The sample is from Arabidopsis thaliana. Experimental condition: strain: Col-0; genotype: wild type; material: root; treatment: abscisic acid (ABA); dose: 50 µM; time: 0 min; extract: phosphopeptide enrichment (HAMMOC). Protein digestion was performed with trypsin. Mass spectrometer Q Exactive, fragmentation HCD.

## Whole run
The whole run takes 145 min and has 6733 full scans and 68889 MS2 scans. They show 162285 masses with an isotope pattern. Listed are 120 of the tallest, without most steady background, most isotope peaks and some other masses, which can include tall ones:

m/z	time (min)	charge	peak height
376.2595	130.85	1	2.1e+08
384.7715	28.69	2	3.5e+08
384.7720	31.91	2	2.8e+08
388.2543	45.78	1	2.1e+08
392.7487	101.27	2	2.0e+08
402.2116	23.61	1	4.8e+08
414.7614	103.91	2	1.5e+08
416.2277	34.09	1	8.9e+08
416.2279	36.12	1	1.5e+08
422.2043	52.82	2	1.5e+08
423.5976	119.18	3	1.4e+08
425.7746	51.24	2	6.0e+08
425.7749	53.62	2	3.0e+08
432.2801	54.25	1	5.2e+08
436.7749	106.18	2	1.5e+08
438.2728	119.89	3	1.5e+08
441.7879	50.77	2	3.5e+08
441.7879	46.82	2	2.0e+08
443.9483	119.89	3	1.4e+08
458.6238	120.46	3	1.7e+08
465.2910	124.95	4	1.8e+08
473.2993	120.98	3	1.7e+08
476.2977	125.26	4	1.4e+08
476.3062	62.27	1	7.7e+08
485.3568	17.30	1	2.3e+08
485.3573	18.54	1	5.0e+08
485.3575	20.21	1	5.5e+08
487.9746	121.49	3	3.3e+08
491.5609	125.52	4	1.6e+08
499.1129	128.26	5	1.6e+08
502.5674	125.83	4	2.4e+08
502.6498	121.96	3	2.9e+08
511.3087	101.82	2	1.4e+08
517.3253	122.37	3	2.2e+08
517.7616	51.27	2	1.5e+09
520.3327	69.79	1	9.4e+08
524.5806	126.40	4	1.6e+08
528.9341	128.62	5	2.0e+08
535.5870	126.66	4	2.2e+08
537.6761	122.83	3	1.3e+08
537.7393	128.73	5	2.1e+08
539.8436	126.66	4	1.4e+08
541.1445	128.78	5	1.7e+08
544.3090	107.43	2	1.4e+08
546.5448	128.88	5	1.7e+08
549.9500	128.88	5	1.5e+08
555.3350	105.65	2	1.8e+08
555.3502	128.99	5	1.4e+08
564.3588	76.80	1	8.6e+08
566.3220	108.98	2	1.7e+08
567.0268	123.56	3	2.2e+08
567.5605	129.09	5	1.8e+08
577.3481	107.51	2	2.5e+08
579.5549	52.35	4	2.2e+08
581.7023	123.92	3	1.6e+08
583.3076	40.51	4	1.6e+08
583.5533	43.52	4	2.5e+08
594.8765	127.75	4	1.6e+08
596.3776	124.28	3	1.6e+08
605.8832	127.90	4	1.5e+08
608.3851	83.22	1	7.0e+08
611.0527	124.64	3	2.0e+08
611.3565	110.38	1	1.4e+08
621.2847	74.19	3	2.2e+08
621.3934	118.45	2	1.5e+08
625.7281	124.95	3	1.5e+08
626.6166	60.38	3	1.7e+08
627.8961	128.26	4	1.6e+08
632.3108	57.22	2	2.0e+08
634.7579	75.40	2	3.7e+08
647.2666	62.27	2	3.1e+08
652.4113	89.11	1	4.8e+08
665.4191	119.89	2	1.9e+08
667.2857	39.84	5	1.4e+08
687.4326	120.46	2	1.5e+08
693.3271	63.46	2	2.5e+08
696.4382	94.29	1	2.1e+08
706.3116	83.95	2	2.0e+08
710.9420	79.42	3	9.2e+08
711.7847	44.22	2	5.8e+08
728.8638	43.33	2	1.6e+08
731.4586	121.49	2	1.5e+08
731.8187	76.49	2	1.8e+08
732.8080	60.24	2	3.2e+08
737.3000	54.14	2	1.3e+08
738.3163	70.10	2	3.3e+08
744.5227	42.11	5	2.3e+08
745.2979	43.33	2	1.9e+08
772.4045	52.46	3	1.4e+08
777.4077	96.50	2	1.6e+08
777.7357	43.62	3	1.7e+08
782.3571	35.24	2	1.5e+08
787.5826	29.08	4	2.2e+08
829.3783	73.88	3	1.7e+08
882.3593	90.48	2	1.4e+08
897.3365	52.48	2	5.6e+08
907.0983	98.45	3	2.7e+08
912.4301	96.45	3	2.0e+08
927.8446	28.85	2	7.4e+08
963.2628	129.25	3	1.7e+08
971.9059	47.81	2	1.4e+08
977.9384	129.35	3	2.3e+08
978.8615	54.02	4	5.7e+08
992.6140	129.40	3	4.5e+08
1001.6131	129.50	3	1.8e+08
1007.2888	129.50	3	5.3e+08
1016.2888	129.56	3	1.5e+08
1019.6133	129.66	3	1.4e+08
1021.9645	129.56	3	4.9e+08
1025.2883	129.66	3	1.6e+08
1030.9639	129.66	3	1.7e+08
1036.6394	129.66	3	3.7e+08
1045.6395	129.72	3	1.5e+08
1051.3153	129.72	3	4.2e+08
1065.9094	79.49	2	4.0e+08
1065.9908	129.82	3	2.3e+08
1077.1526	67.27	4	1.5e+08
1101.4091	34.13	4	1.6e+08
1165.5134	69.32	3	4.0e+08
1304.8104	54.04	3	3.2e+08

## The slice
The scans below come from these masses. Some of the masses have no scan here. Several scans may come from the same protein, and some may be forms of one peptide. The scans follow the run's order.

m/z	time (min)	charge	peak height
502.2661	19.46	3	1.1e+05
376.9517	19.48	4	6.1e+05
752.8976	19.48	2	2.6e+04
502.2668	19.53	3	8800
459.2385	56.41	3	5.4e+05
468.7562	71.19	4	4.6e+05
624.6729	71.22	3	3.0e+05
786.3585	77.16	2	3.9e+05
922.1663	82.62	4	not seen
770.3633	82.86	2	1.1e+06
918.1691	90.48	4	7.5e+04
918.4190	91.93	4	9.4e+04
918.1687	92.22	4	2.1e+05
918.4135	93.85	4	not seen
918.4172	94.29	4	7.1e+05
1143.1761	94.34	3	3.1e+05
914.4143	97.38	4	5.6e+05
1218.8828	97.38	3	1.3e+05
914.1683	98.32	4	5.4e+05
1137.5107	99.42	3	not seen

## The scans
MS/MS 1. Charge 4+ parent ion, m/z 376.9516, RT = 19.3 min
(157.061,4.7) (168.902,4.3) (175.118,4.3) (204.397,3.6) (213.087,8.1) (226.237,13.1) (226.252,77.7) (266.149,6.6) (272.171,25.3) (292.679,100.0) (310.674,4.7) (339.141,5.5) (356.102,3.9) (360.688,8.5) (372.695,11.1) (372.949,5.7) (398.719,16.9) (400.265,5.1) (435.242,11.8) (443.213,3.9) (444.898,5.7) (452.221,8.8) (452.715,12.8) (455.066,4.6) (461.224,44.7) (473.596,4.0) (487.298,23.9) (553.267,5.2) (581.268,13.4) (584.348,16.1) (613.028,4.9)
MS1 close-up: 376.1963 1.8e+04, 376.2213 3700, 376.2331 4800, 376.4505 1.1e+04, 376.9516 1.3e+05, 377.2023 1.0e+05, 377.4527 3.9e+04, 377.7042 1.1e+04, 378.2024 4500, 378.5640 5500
Best hit: SNHLEKPDPSKPR
Confidence: 0.99
Annotated peaks: y1 175.118, y2 272.171, y3 400.265, y4 487.298, y5 584.348, y5 2+ 292.679, y7 2+ 398.719, y7 3+ 266.149, y11 3+ 435.242, b3 339.141, b4 452.221, b5 581.268, b8 2+ 461.224, b10 2+ 553.267, b8-NH3 2+ 452.715, precursor-NH3 4+ 372.695, int(PD) 213.087, precursor-NH3 4+ isotope 372.949

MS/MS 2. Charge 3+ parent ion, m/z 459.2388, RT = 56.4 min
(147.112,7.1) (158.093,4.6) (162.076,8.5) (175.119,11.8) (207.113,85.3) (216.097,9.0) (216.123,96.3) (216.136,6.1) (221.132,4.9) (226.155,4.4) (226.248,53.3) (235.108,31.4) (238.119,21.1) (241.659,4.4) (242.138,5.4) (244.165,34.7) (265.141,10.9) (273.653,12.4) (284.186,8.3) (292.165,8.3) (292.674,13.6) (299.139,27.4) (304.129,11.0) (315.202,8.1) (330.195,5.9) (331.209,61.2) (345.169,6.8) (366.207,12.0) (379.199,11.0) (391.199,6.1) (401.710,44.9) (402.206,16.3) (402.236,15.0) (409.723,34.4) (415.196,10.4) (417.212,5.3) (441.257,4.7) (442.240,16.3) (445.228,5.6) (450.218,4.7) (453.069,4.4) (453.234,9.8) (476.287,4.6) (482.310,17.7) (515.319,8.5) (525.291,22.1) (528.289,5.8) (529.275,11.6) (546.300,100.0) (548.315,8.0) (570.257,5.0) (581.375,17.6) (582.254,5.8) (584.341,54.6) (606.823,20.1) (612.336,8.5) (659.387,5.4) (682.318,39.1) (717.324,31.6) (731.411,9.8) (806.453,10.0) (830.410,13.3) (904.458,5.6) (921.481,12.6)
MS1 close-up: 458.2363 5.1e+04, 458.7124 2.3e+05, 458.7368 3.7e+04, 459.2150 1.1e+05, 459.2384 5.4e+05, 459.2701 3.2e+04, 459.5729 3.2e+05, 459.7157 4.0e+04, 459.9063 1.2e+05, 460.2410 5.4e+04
Best hit: YYKDFLSQGVR
Confidence: 0.99
Annotated peaks: y1 175.119, y3 331.209, y5 546.300, y5 2+ 273.653, y6 659.387, y6 2+ 330.195, y7 806.453, y8 921.481, y9 2+ 525.291, y10 2+ 606.823, b4 570.257, b5 717.324, b6 830.410, y1-NH3 158.093, y4-H2O 441.257, y4-NH3 442.240, y5-H2O 528.289, y5-NH3 529.275, y5-NH3 2+ 265.141, y8-NH3 904.458, b7-H2O 2+ 450.218, a2 299.139, precursor-H2O 3+ 453.234, int(KDF) 391.199

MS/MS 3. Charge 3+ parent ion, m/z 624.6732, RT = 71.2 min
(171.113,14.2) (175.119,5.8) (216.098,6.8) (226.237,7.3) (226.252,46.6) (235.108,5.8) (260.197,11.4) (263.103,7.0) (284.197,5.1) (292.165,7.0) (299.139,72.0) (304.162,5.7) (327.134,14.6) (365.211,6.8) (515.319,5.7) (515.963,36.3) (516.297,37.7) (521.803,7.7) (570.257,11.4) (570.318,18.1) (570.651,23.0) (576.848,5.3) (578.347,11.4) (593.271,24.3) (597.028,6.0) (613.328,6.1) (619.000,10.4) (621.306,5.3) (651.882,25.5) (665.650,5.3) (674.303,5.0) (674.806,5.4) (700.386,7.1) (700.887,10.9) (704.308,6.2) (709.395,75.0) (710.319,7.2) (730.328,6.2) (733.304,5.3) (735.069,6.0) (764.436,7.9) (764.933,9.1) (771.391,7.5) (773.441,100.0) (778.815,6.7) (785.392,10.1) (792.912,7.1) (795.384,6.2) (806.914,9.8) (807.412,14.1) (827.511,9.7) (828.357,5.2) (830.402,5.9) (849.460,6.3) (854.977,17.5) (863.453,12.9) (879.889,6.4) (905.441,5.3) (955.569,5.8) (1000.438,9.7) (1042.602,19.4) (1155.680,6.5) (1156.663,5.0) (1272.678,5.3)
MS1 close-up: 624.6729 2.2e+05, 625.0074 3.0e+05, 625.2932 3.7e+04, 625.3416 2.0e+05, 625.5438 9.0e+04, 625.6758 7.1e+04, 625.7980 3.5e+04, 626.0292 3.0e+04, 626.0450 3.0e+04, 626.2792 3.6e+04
Compared with scan 2, this peptide measures about 496.30 Da heavier. Recurring here: scan 2's b4 and b6. Shifted by that mass, divided by the ion's charge: scan 2's y3 to 827.511 (y8 here), y5 to 1042.602 (y10 here), y5 2+ to 521.803 (y10 2+ here), y6 to 1155.680 (y11 here), y6 2+ to 578.347 (y11 2+ here).
Best hit: YYKDFLSQGVRPSALK
Confidence: 0.99
Annotated peaks: y2 260.197, y5 515.319, y8 827.511, y9 955.569, y10 1042.602, y10 2+ 521.803, y11 1155.680, y11 2+ 578.347, y12 2+ 651.882, y13 2+ 709.395, y14 2+ 773.441, y14 3+ 515.963, y15 2+ 854.977, y15 3+ 570.318, b2 327.134, b4 570.257, b6 830.402, b13 2+ 771.391, b14 2+ 806.914, b15 2+ 863.453, y13-H2O 2+ 700.386, y13-NH3 2+ 700.887, y14-H2O 2+ 764.436, y14-NH3 2+ 764.933, a2 299.139, precursor-NH3 3+ 619.000, int(SQ) 216.098, int(DF-CO) 235.108, int(DF) 263.103, int(YK) 292.165, y14 3+ isotope 516.297, y15 3+ isotope 570.651, b14 2+ isotope 807.412

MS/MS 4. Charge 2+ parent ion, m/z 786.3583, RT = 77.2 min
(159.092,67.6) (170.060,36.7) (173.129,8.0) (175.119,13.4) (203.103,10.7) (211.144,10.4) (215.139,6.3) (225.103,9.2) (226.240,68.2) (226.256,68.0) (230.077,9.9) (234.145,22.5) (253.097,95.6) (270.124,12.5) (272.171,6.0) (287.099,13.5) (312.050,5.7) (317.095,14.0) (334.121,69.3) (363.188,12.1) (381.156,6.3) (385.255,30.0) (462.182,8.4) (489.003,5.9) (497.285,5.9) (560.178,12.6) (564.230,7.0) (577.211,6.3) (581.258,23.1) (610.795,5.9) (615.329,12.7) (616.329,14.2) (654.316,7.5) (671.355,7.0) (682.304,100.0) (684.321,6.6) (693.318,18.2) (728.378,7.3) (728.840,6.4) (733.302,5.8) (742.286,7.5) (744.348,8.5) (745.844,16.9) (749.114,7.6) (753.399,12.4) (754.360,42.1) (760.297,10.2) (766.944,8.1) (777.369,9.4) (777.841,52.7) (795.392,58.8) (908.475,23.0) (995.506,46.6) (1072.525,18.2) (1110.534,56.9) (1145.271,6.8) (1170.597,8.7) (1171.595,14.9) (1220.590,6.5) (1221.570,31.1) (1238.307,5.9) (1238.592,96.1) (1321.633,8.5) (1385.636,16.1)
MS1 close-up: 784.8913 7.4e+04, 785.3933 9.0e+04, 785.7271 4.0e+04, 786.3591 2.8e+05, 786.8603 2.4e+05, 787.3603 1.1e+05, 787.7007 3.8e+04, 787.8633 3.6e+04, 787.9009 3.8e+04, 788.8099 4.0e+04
Best hit: WM(ox)QDSLITW(diox)ESK
Confidence: 0.90
Annotated peaks: y2 234.145, y3 363.188, y4 581.258, y5 682.304, y6 795.392, y7 908.475, y8 995.506, y9 1110.534, y10 1238.592, y11 1385.636, y11 2+ 693.318, b2 334.121, b3 462.182, b4 577.211, y4-NH3 564.230, y10-H2O 1220.590, y10-NH3 1221.570, y10-H2O 2+ 610.795, y11-CH4SO 1321.633, b2-CH4SO 270.124, b4-NH3 560.178, b6-NH3 760.297, precursor-CH4SO 2+ 754.360, precursor-NH3 2+ 777.841, int(IT) 215.139, W immonium 159.092

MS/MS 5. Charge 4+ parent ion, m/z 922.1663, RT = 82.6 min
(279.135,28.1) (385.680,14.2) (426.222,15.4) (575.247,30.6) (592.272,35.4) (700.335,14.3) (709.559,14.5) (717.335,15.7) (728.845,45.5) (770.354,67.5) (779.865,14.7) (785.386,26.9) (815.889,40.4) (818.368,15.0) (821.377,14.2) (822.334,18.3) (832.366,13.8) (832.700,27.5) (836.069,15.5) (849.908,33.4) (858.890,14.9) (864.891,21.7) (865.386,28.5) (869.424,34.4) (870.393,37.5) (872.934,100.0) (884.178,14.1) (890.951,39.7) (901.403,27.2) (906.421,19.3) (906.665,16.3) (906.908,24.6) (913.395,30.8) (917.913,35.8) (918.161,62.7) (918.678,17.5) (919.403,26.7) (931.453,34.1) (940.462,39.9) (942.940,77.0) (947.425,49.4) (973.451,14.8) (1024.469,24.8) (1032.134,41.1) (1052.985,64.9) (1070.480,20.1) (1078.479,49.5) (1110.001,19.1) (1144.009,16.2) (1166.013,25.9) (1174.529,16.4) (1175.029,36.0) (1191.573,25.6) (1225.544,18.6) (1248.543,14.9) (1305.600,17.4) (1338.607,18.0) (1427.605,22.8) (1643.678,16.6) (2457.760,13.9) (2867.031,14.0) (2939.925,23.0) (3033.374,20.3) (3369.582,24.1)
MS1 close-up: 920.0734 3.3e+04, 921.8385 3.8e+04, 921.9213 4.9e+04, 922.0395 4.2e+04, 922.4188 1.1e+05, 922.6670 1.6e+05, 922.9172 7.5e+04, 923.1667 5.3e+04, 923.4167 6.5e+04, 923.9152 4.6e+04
Best hit: DKYANPEIM(ox)IM(ox)ENGYGEELGASDSVAVGTADHNR
Confidence: 0.99
Annotated peaks: y3 426.222, y7 770.354, y7 2+ 385.680, y8 869.424, y9 940.462, y14 2+ 700.335, y15 2+ 728.845, y16 2+ 785.386, y17 2+ 849.908, y19 2+ 942.940, y20 2+ 1024.469, y21 2+ 1052.985, y22 2+ 1110.001, y23 2+ 1174.529, y24 3+ 832.366, y29 3+ 1032.134, b5 592.272, b7 818.368, b8 931.453, b9 1078.479, b10 1191.573, b11 1338.607, b15 2+ 901.403, b20 2+ 1144.009, y23-NH3 2+ 1166.013, b5-NH3 575.247, precursor-NH3 4+ 917.913, y24 3+ isotope 832.700, precursor-NH3 4+ isotope 918.161, y23 2+ isotope 1175.029

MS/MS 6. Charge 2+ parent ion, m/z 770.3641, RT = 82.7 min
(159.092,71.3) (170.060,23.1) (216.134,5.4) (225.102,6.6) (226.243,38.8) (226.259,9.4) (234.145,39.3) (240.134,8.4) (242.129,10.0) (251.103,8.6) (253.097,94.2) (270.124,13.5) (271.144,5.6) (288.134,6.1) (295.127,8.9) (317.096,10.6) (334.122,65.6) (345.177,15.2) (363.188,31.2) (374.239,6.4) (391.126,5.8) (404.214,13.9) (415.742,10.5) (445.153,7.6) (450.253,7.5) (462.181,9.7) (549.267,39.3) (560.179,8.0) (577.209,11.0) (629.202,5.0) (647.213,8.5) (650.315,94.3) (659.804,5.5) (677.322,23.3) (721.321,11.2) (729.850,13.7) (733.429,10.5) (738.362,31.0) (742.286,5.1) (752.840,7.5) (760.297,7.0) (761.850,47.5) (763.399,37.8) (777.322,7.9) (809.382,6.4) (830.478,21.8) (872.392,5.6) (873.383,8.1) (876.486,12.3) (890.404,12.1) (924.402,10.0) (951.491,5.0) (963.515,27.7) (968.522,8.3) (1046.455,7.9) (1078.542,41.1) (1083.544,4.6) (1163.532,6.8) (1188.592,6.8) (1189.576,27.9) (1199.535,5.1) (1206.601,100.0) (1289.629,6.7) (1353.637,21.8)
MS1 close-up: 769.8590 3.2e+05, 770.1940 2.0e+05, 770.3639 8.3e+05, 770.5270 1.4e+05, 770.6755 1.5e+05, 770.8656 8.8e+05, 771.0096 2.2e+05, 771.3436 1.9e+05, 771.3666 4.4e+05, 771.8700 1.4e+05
Relative to scan 4, the neutral mass is about 31.99 Da lighter. The peaks in common include scan 4's b2, b3, b4, y2 and y3. Moved by the same mass: scan 4's y4 to 549.267, y5 to 650.315, y6 to 763.399, y7 to 876.486, y8 to 963.515.
Best hit: WM(ox)QDSLITWESK
Confidence: 0.99
Annotated peaks: y2 234.145, y3 363.188, y4 549.267, y5 650.315, y6 763.399, y7 876.486, y8 963.515, y9 1078.542, y10 1206.601, y11 1353.637, y11 2+ 677.322, b2 334.122, b3 462.181, b4 577.209, b6 777.322, b7 890.404, y2-H2O 216.134, y3-H2O 345.177, y10-H2O 1188.592, y10-NH3 1189.576, y11-CH4SO 1289.629, b2-CH4SO 270.124, b3-NH3 445.153, b4-NH3 560.179, b5-NH3 647.213, b6-NH3 760.297, b7-H2O 872.392, b7-NH3 873.383, precursor-CH4SO 2+ 738.362, precursor-NH3 2+ 761.850, int(TW) 288.134, int(M(ox)QD) 391.126, W immonium 159.092

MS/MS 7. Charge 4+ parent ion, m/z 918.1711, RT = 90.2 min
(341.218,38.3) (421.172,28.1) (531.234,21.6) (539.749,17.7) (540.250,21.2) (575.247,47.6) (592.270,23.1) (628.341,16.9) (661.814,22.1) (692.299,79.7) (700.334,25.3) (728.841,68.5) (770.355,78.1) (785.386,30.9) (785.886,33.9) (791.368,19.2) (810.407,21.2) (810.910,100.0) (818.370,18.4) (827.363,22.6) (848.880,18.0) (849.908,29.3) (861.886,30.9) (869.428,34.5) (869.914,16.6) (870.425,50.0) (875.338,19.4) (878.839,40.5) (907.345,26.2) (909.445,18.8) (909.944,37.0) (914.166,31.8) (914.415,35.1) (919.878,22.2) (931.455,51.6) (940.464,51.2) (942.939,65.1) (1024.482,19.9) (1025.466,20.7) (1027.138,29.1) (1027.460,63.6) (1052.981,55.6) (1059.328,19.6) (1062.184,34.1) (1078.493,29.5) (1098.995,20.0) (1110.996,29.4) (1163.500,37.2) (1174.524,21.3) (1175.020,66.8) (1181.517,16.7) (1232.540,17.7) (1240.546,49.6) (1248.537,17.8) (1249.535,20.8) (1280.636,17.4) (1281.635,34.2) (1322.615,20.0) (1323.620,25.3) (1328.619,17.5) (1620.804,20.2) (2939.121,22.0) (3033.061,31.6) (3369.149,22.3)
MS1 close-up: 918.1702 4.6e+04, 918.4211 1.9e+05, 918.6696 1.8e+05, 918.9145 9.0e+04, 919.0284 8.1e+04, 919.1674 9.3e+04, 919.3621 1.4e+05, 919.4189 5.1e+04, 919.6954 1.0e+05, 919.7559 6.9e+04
Compared with scan 5, the neutral mass is about 15.98 Da lighter. Recurring here: that scan's y14 2+, y15 2+, y16 2+, y17 2+, y19 2+, y20 2+, y21 2+ and y23 2+. Shifted by that mass: that scan's b11 to 1322.615.
Best hit: DKYANPEIM(ox)IMENGYGEELGASDSVAVGTADHNR
Confidence: 0.98
Annotated peaks: y7 770.355, y8 869.428, y9 940.464, y13 1328.619, y14 2+ 700.334, y15 2+ 728.841, y16 2+ 785.386, y17 2+ 849.908, y19 2+ 942.939, y20 2+ 1024.482, y21 2+ 1052.981, y23 2+ 1174.524, b5 592.270, b7 818.370, b8 931.455, b9 1078.493, b9 2+ 539.749, b11 1322.615, b11 2+ 661.814, b5-NH3 575.247, b9-NH3 2+ 531.234, b9 2+ isotope 540.250, y16 2+ isotope 785.886, b11 isotope 1323.620

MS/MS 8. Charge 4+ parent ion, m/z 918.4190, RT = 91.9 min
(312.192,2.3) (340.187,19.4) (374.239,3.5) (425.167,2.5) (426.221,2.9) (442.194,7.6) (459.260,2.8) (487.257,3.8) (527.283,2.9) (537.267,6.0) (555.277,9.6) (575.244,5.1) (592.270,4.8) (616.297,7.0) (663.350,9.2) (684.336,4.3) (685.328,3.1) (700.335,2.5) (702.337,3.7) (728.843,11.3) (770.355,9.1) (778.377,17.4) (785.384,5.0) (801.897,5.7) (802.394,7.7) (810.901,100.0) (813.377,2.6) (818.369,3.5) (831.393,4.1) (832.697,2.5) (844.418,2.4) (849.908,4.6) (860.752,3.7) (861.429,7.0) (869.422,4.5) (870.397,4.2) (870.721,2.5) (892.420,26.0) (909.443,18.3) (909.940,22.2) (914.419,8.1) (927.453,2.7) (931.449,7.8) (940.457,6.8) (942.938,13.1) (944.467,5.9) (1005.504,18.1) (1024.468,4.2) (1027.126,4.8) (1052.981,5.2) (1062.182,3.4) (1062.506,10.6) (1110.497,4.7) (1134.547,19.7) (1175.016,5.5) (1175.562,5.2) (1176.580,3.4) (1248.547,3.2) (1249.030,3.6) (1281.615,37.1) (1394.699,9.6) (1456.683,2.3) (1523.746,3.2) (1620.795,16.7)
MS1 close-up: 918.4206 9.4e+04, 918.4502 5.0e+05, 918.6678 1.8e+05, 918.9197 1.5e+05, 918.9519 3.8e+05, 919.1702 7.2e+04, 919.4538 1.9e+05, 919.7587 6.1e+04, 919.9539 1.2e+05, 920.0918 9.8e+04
Compared with scan 7, this peptide measures about 0.99 Da heavier. Recurring here: that scan's y9, y14 2+, y15 2+, y16 2+, y17 2+, y19 2+, y20 2+ and y21 2+. Shifted by that mass, divided by the ion's charge: scan 7's y23 2+ to 1175.016.
Best hit: DKYANPEIMIM(ox)EN(deam)GYGEELGASDSVAVGTADHNR
Confidence: 0.90
Annotated peaks: y3 426.221, y7 770.355, y8 869.422, y9 940.457, y14 2+ 700.335, y15 1456.683, y15 2+ 728.843, y16 2+ 785.384, y17 2+ 849.908, y18 2+ 914.419, y19 2+ 942.938, y20 2+ 1024.468, y21 2+ 1052.981, y22 2+ 1110.497, y23 2+ 1175.016, y24 2+ 1248.547, y24 3+ 832.697, y25 3+ 870.397, y29 3+ 1027.126, b5 592.270, b7 818.369, b8 931.449, b9 1062.506, b10 1175.562, y11-NH3 2+ 555.277, b5-NH3 575.244, int(PEI) 340.187, int(EIMI) 487.257

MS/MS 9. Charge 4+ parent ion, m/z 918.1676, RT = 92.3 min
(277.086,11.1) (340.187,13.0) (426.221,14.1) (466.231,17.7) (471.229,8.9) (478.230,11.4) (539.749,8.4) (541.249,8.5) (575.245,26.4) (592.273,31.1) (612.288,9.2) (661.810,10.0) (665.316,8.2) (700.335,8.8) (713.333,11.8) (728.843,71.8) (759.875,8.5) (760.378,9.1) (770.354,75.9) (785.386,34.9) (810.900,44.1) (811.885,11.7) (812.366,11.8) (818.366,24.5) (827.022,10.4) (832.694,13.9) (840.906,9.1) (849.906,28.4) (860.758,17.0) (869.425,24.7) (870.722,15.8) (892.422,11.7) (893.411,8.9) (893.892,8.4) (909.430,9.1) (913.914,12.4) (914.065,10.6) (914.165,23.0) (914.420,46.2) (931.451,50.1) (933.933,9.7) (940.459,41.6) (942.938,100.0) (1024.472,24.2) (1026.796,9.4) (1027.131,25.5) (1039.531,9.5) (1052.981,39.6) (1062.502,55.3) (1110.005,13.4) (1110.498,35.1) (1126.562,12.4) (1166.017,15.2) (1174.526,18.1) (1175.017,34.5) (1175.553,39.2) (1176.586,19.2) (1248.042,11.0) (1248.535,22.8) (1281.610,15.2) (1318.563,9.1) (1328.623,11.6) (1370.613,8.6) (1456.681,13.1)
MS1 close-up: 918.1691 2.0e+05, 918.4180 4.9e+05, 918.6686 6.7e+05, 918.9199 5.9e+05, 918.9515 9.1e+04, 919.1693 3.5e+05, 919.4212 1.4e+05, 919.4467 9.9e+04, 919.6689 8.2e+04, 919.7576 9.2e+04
Same precursor as scan 7, but 2 min later. A modification may sit on another residue here, which would move the fragments between the two sites. Recurring here: that scan's y14 2+, y15 2+, y16 2+, y17 2+, y19 2+, y20 2+, y21 2+ and y23 2+.
Best hit: DKYANPEIMIM(ox)ENGYGEELGASDSVAVGTADHNR
Confidence: 0.95
Annotated peaks: y3 426.221, y4 541.249, y5 612.288, y6 713.333, y7 770.354, y8 869.425, y9 940.459, y10 1039.531, y11 1126.562, y13 1328.623, y14 2+ 700.335, y15 1456.681, y15 2+ 728.843, y16 2+ 785.386, y17 2+ 849.906, y18 2+ 914.420, y19 2+ 942.938, y20 2+ 1024.472, y21 2+ 1052.981, y22 2+ 1110.005, y23 2+ 1174.526, y24 2+ 1248.042, y29 3+ 1026.796, b4 478.230, b5 592.273, b7 818.366, b8 931.451, b8 2+ 466.231, b9 1062.502, b11 2+ 661.810, y17-H2O 2+ 840.906, y19-H2O 2+ 933.933, y23-NH3 2+ 1166.017, b5-NH3 575.245, precursor-NH3 4+ 913.914, int(M(ox)E) 277.086, int(PEI) 340.187, int(PEIM) 471.229, precursor-NH3 4+ isotope 914.165, y29 3+ isotope 1027.131, y22 2+ isotope 1110.498, y24 2+ isotope 1248.535

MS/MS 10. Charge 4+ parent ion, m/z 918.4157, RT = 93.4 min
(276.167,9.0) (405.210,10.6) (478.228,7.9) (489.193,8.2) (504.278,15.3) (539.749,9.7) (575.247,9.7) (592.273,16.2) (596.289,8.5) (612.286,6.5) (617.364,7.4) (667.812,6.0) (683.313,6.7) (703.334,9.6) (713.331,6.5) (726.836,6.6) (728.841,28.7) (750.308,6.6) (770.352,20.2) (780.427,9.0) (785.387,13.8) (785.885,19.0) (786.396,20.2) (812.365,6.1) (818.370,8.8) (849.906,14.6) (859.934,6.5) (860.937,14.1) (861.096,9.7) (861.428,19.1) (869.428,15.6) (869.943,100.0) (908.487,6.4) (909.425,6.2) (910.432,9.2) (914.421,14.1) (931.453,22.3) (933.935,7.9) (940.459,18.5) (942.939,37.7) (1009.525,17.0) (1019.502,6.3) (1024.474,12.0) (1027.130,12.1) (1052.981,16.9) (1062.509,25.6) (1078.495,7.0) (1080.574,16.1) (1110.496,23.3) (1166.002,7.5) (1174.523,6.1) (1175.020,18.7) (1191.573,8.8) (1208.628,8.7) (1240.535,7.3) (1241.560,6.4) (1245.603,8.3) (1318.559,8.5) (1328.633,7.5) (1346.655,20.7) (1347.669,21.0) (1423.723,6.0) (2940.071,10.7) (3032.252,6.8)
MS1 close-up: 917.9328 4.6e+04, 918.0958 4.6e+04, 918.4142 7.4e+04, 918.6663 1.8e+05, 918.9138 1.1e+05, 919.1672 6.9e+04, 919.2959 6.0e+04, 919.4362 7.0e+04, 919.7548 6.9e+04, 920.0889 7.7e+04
Same precursor as scan 8, but 2 min later. A modification may sit on another residue here, which would move the fragments between the two sites. Recurring here: scan 8's y17 2+, y18 2+, y19 2+, y20 2+, y21 2+, y22 2+, y23 2+ and y29 3+.
Best hit: DKYANPEIM(ox)IMEN(deam)GYGEELGASDSVAVGTADHNR
Confidence: 0.98
Annotated peaks: y5 612.286, y6 713.331, y7 770.352, y8 869.428, y9 940.459, y13 1328.633, y15 2+ 728.841, y16 2+ 785.387, y17 2+ 849.906, y18 2+ 914.421, y19 2+ 942.939, y20 2+ 1024.474, y20 3+ 683.313, y21 2+ 1052.981, y22 2+ 1110.496, y23 2+ 1175.020, y24 2+ 1240.535, y29 3+ 1027.130, b4 478.228, b5 592.273, b7 818.370, b8 931.453, b9 1078.495, b9 2+ 539.749, b10 1191.573, b10 2+ 596.289, b14 2+ 812.365, y19-H2O 2+ 933.935, y23-H2O 2+ 1166.002, b5-NH3 575.247, y16 2+ isotope 785.885

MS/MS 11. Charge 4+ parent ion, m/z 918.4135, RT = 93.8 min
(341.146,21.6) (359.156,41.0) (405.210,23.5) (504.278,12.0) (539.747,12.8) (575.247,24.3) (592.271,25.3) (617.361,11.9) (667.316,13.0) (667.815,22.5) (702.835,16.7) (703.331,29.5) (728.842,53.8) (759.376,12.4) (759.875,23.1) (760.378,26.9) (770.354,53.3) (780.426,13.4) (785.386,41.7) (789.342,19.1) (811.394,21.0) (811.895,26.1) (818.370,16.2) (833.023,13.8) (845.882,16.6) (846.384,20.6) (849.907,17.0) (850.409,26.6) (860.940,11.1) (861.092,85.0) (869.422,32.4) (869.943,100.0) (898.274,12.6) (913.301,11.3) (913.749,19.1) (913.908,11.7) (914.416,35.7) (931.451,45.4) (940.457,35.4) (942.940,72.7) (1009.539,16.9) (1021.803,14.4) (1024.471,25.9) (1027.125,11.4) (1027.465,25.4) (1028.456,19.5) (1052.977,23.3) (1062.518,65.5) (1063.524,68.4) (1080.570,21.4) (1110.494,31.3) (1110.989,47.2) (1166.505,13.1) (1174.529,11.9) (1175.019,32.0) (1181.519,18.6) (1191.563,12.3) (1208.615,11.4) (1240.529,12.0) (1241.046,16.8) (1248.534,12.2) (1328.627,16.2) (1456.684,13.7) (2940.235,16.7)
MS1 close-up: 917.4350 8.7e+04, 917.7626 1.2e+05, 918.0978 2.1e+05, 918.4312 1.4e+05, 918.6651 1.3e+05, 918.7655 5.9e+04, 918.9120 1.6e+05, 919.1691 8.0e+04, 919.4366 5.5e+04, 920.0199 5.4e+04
The same precursor as scan 10 and at about the same time. Shared peaks include that scan's y18 2+, y19 2+, y20 2+, y21 2+, y22 2+, y23 2+, y24 2+ and y29 3+.
Best hit: DKYANPEIM(ox)IMEN(deam)GYGEELGASDSVAVGTADHNR
Confidence: 0.98
Annotated peaks: y7 770.354, y8 869.422, y9 940.457, y13 1328.627, y15 1456.684, y15 2+ 728.842, y16 2+ 785.386, y17 2+ 849.907, y18 2+ 914.416, y19 2+ 942.940, y20 2+ 1024.471, y21 2+ 1052.977, y22 2+ 1110.494, y23 2+ 1175.019, y24 2+ 1240.529, y29 3+ 1027.125, b5 592.271, b7 818.370, b8 931.451, b9 2+ 539.747, b10 1191.563, y23-NH3 2+ 1166.505, b5-NH3 575.247, b10-NH3 1174.529, precursor-H2O 4+ 913.908, int(NPE) 341.146, y17 2+ isotope 850.409, y29 3+ isotope 1027.465, y22 2+ isotope 1110.989

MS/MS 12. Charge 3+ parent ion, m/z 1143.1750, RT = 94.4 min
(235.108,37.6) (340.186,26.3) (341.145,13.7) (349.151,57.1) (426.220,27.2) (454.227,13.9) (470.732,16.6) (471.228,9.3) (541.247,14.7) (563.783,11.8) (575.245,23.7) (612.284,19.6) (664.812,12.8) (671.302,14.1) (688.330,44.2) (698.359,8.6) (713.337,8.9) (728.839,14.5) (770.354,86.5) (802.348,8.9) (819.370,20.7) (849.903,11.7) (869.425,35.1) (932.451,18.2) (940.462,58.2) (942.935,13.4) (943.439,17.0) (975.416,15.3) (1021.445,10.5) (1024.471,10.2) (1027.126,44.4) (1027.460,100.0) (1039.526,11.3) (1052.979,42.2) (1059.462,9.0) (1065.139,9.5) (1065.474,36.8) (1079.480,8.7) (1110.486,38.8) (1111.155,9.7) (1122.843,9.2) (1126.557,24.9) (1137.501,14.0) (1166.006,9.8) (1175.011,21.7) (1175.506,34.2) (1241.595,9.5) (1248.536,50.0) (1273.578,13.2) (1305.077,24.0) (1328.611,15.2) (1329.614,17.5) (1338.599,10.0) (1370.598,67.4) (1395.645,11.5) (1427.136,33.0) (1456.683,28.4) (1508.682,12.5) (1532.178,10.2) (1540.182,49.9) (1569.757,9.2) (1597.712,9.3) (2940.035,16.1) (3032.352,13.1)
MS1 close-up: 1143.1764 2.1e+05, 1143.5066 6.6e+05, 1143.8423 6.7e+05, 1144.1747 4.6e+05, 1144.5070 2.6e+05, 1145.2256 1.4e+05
Against scan 11, this peptide measures about 243.12 Da lighter. The peaks in common include that scan's y15 2+, y17 2+, y19 2+, y20 2+, y21 2+, y22 2+, y23 2+ and y29 3+. Moved by the same mass: that scan's b5 to 349.151 (b3 here), b7 to 575.245 (b5 here), b8 to 688.330 (b6 here).
Best hit: YANPEIMIM(ox)EN(deam)GYGEELGASDSVAVGTADHNR
Confidence: 0.99
Annotated peaks: y3 426.220, y4 541.247, y5 612.284, y6 713.337, y7 770.354, y8 869.425, y9 940.462, y9 2+ 470.732, y10 1039.526, y11 1126.557, y11 2+ 563.783, y12 1241.595, y13 1328.611, y13 2+ 664.812, y15 1456.683, y15 2+ 728.839, y16 1569.757, y17 2+ 849.903, y19 2+ 942.935, y20 2+ 1024.471, y21 2+ 1052.979, y22 2+ 1110.486, y23 2+ 1175.011, y24 2+ 1248.536, y25 2+ 1305.077, y26 2+ 1370.598, y27 2+ 1427.136, y29 2+ 1540.182, y29 3+ 1027.126, y30 3+ 1065.139, b2 235.108, b3 349.151, b5 575.245, b6 688.330, b7 819.370, b8 932.451, b9 1079.480, y23-H2O 2+ 1166.006, y26-CH4SO 2+ 1338.599, b6-NH3 671.302, b7-NH3 802.348, precursor-NH3 3+ 1137.501, int(PEI) 340.186, int(NPE) 341.145, int(NPEI) 454.227, int(PEIM) 471.228, y19 2+ isotope 943.439, y29 3+ isotope 1027.460, y23 2+ isotope 1175.506, y13 isotope 1329.614

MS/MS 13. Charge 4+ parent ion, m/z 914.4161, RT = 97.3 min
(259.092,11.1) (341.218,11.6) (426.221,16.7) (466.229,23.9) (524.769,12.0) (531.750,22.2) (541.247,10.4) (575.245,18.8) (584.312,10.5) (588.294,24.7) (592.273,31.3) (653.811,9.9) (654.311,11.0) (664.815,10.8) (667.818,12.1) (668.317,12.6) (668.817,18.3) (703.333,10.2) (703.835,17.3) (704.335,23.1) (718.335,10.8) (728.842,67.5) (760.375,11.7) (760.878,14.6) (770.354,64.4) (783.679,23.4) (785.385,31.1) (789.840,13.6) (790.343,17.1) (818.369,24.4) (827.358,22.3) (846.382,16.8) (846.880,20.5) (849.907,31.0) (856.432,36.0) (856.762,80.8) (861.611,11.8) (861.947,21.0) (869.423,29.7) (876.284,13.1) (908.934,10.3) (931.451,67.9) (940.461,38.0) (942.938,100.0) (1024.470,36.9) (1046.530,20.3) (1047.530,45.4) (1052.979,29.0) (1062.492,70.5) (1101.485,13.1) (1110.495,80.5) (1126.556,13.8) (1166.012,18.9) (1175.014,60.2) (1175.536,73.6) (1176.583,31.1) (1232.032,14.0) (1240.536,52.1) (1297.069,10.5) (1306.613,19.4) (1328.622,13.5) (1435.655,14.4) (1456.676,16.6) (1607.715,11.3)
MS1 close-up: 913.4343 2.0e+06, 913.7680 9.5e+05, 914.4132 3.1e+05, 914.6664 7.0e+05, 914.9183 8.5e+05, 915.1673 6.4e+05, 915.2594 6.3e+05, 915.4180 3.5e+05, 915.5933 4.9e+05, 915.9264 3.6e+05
Relative to scan 11, the neutral mass is about 15.99 Da lighter. Recurring here: that scan's y16 2+, y17 2+, y19 2+, y20 2+, y21 2+, y22 2+, y23 2+ and y24 2+. Moved by the same mass, divided by the ion's charge: scan 11's b9 2+ to 531.750.
Best hit: DKYANPEIMIMEN(deam)GYGEELGASDSVAVGTADHNR
Confidence: 0.98
Annotated peaks: y3 426.221, y4 541.247, y7 770.354, y8 869.423, y9 940.461, y11 1126.556, y13 1328.622, y13 2+ 664.815, y15 1456.676, y15 2+ 728.842, y16 2+ 785.385, y17 2+ 849.907, y19 2+ 942.938, y20 2+ 1024.470, y21 2+ 1052.979, y22 2+ 1110.495, y23 2+ 1175.014, y23 3+ 783.679, y24 2+ 1240.536, y24 3+ 827.358, y25 2+ 1297.069, b5 592.273, b7 818.369, b8 931.451, b8 2+ 466.229, b9 1062.492, b9 2+ 531.750, b10 2+ 588.294, b11 1306.613, b11 2+ 653.811, b12 1435.655, b12 2+ 718.335, b14 1607.715, y22-H2O 2+ 1101.485, y23-H2O 2+ 1166.012, y24-NH3 2+ 1232.032, b5-NH3 575.245, int(EE) 259.092, int(PEIMI) 584.312, b11 2+ isotope 654.311

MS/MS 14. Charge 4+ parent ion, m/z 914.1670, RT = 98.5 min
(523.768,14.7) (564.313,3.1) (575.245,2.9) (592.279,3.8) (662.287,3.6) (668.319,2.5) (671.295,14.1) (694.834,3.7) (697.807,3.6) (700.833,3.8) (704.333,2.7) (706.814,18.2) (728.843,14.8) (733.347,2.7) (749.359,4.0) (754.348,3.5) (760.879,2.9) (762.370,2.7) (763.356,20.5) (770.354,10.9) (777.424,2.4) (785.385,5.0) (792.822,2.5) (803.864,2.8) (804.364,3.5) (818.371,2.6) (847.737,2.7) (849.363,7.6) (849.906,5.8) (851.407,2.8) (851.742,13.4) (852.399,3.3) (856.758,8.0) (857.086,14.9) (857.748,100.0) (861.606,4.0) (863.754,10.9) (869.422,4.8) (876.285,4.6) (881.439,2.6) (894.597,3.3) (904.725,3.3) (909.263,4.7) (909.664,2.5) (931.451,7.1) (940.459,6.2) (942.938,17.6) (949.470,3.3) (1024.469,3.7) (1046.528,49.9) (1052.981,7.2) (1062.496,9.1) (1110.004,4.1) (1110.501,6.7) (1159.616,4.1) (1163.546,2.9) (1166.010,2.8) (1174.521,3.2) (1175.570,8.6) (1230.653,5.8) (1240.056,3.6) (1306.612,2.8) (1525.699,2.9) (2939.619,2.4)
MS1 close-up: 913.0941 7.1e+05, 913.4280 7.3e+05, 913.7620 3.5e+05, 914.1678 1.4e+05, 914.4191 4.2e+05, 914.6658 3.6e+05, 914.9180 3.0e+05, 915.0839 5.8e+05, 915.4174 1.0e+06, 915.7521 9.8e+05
Compared with scan 13, the neutral mass is about 1.00 Da lighter. Recurring here: scan 13's y8, y9, y15 2+, y16 2+, y17 2+, y19 2+, y20 2+ and y21 2+. Moved by the same mass, divided by the ion's charge: that scan's y22 2+ to 1110.004, y23 2+ to 1174.521.
Best hit: DKYANPEIMIMENGYGEELGASDSVAVGTADHNR
Confidence: 0.90
Annotated peaks: y7 770.354, y8 869.422, y9 940.459, y15 2+ 728.843, y16 2+ 785.385, y17 2+ 849.906, y19 2+ 942.938, y20 2+ 1024.469, y21 2+ 1052.981, y22 2+ 1110.004, y23 2+ 1174.521, b7 818.371, b8 931.451, b9 1062.496, b10 1175.570, b11 1306.612, b14 2+ 803.864, y8-H2O 851.407, y8-NH3 852.399, y23-NH3 2+ 1166.010, b5-NH3 575.245, precursor-H2O 4+ 909.664, b14 2+ isotope 804.364, y22 2+ isotope 1110.501

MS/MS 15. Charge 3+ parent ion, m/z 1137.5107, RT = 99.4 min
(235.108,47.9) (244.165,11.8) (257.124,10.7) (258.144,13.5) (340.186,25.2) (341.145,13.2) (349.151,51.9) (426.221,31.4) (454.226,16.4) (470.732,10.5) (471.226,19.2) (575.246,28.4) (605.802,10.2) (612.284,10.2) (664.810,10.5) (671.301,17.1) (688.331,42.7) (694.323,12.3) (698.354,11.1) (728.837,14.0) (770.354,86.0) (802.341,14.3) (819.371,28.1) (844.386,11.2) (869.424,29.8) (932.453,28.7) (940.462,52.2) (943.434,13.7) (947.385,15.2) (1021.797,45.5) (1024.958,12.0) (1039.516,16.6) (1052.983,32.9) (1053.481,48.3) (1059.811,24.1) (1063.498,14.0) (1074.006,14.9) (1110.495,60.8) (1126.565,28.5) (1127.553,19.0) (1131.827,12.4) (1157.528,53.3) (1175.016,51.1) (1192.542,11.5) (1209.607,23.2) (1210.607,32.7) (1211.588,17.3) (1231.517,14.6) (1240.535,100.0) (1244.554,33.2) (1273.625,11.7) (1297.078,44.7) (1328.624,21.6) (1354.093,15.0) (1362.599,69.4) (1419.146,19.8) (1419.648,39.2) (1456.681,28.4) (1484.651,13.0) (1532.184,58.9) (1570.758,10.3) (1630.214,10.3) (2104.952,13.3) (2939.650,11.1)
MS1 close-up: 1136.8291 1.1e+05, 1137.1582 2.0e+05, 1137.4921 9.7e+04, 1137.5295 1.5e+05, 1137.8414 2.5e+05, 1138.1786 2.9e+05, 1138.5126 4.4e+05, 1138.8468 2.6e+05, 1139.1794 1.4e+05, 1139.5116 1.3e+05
Relative to scan 14, this peptide measures about 243.13 Da lighter. Recurring here: that scan's y7, y8, y9, y15 2+ and y21 2+. Moved by the same mass: scan 14's b7 to 575.246 (b5 here), b8 to 688.331 (b6 here), b9 to 819.371 (b7 here), b10 to 932.453 (b8 here), b11 to 1063.498 (b9 here).
Best hit: YANPEIMIMENGYGEELGASDSVAVGTADHNR
Confidence: 0.99
Annotated peaks: y3 426.221, y5 612.284, y7 770.354, y8 869.424, y9 940.462, y9 2+ 470.732, y10 1039.516, y11 1126.565, y13 1328.624, y13 2+ 664.810, y15 1456.681, y15 2+ 728.837, y21 2104.952, y21 2+ 1052.983, b2 235.108, b3 349.151, b5 575.246, b6 688.331, b7 819.371, b8 932.453, b9 1063.498, b10 1192.542, y24-NH3 2+ 1231.517, b6-NH3 671.301, b7-NH3 802.341, precursor-NH3 3+ 1131.827, int(SVA) 258.144, int(PEI) 340.186, int(NPE) 341.145, int(NPEI) 454.226, int(PEIM) 471.226, y21 2+ isotope 1053.481

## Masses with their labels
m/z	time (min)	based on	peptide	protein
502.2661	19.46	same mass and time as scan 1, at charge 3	SNHLEKPDPSKPR	BGLU23
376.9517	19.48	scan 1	SNHLEKPDPSKPR	BGLU23
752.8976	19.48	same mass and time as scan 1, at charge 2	SNHLEKPDPSKPR	BGLU23
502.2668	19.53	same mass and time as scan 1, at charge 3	SNHLEKPDPSKPR	BGLU23
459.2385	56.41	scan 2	YYKDFLSQGVR	BGLU23
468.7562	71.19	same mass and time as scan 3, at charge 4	YYKDFLSQGVRPSALK	BGLU23
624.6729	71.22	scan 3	YYKDFLSQGVRPSALK	BGLU23
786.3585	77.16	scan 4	WM(ox)QDSLITW(diox)ESK	BGLU23
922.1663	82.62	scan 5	DKYANPEIM(ox)IM(ox)ENGYGEELGASDSVAVGTADHNR	BGLU23
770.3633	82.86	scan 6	WM(ox)QDSLITWESK	BGLU23
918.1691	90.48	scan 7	DKYANPEIM(ox)IMENGYGEELGASDSVAVGTADHNR	BGLU23
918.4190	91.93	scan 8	DKYANPEIMIM(ox)EN(deam)GYGEELGASDSVAVGTADHNR	BGLU23
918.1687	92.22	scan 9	DKYANPEIMIM(ox)ENGYGEELGASDSVAVGTADHNR	BGLU23
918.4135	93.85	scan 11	DKYANPEIM(ox)IMEN(deam)GYGEELGASDSVAVGTADHNR	BGLU23
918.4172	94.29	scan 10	DKYANPEIM(ox)IMEN(deam)GYGEELGASDSVAVGTADHNR	BGLU23
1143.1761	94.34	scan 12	YANPEIMIM(ox)EN(deam)GYGEELGASDSVAVGTADHNR	BGLU23
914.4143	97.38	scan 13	DKYANPEIMIMEN(deam)GYGEELGASDSVAVGTADHNR	BGLU23
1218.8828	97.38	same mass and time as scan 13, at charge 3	DKYANPEIMIMEN(deam)GYGEELGASDSVAVGTADHNR	BGLU23
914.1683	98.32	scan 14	DKYANPEIMIMENGYGEELGASDSVAVGTADHNR	BGLU23
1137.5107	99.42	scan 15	YANPEIMIMENGYGEELGASDSVAVGTADHNR	BGLU23

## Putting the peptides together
- Scans 1, 2, 3, 4, 5, 6, 7, 8, 9, 10, 11, 12, 13, 14 and 15: 6 peptides of Beta-glucosidase 23 (BGLU23, Q9SR37). These scans cover residues 351-375, 407-440 and 505-520 of its 524 residues.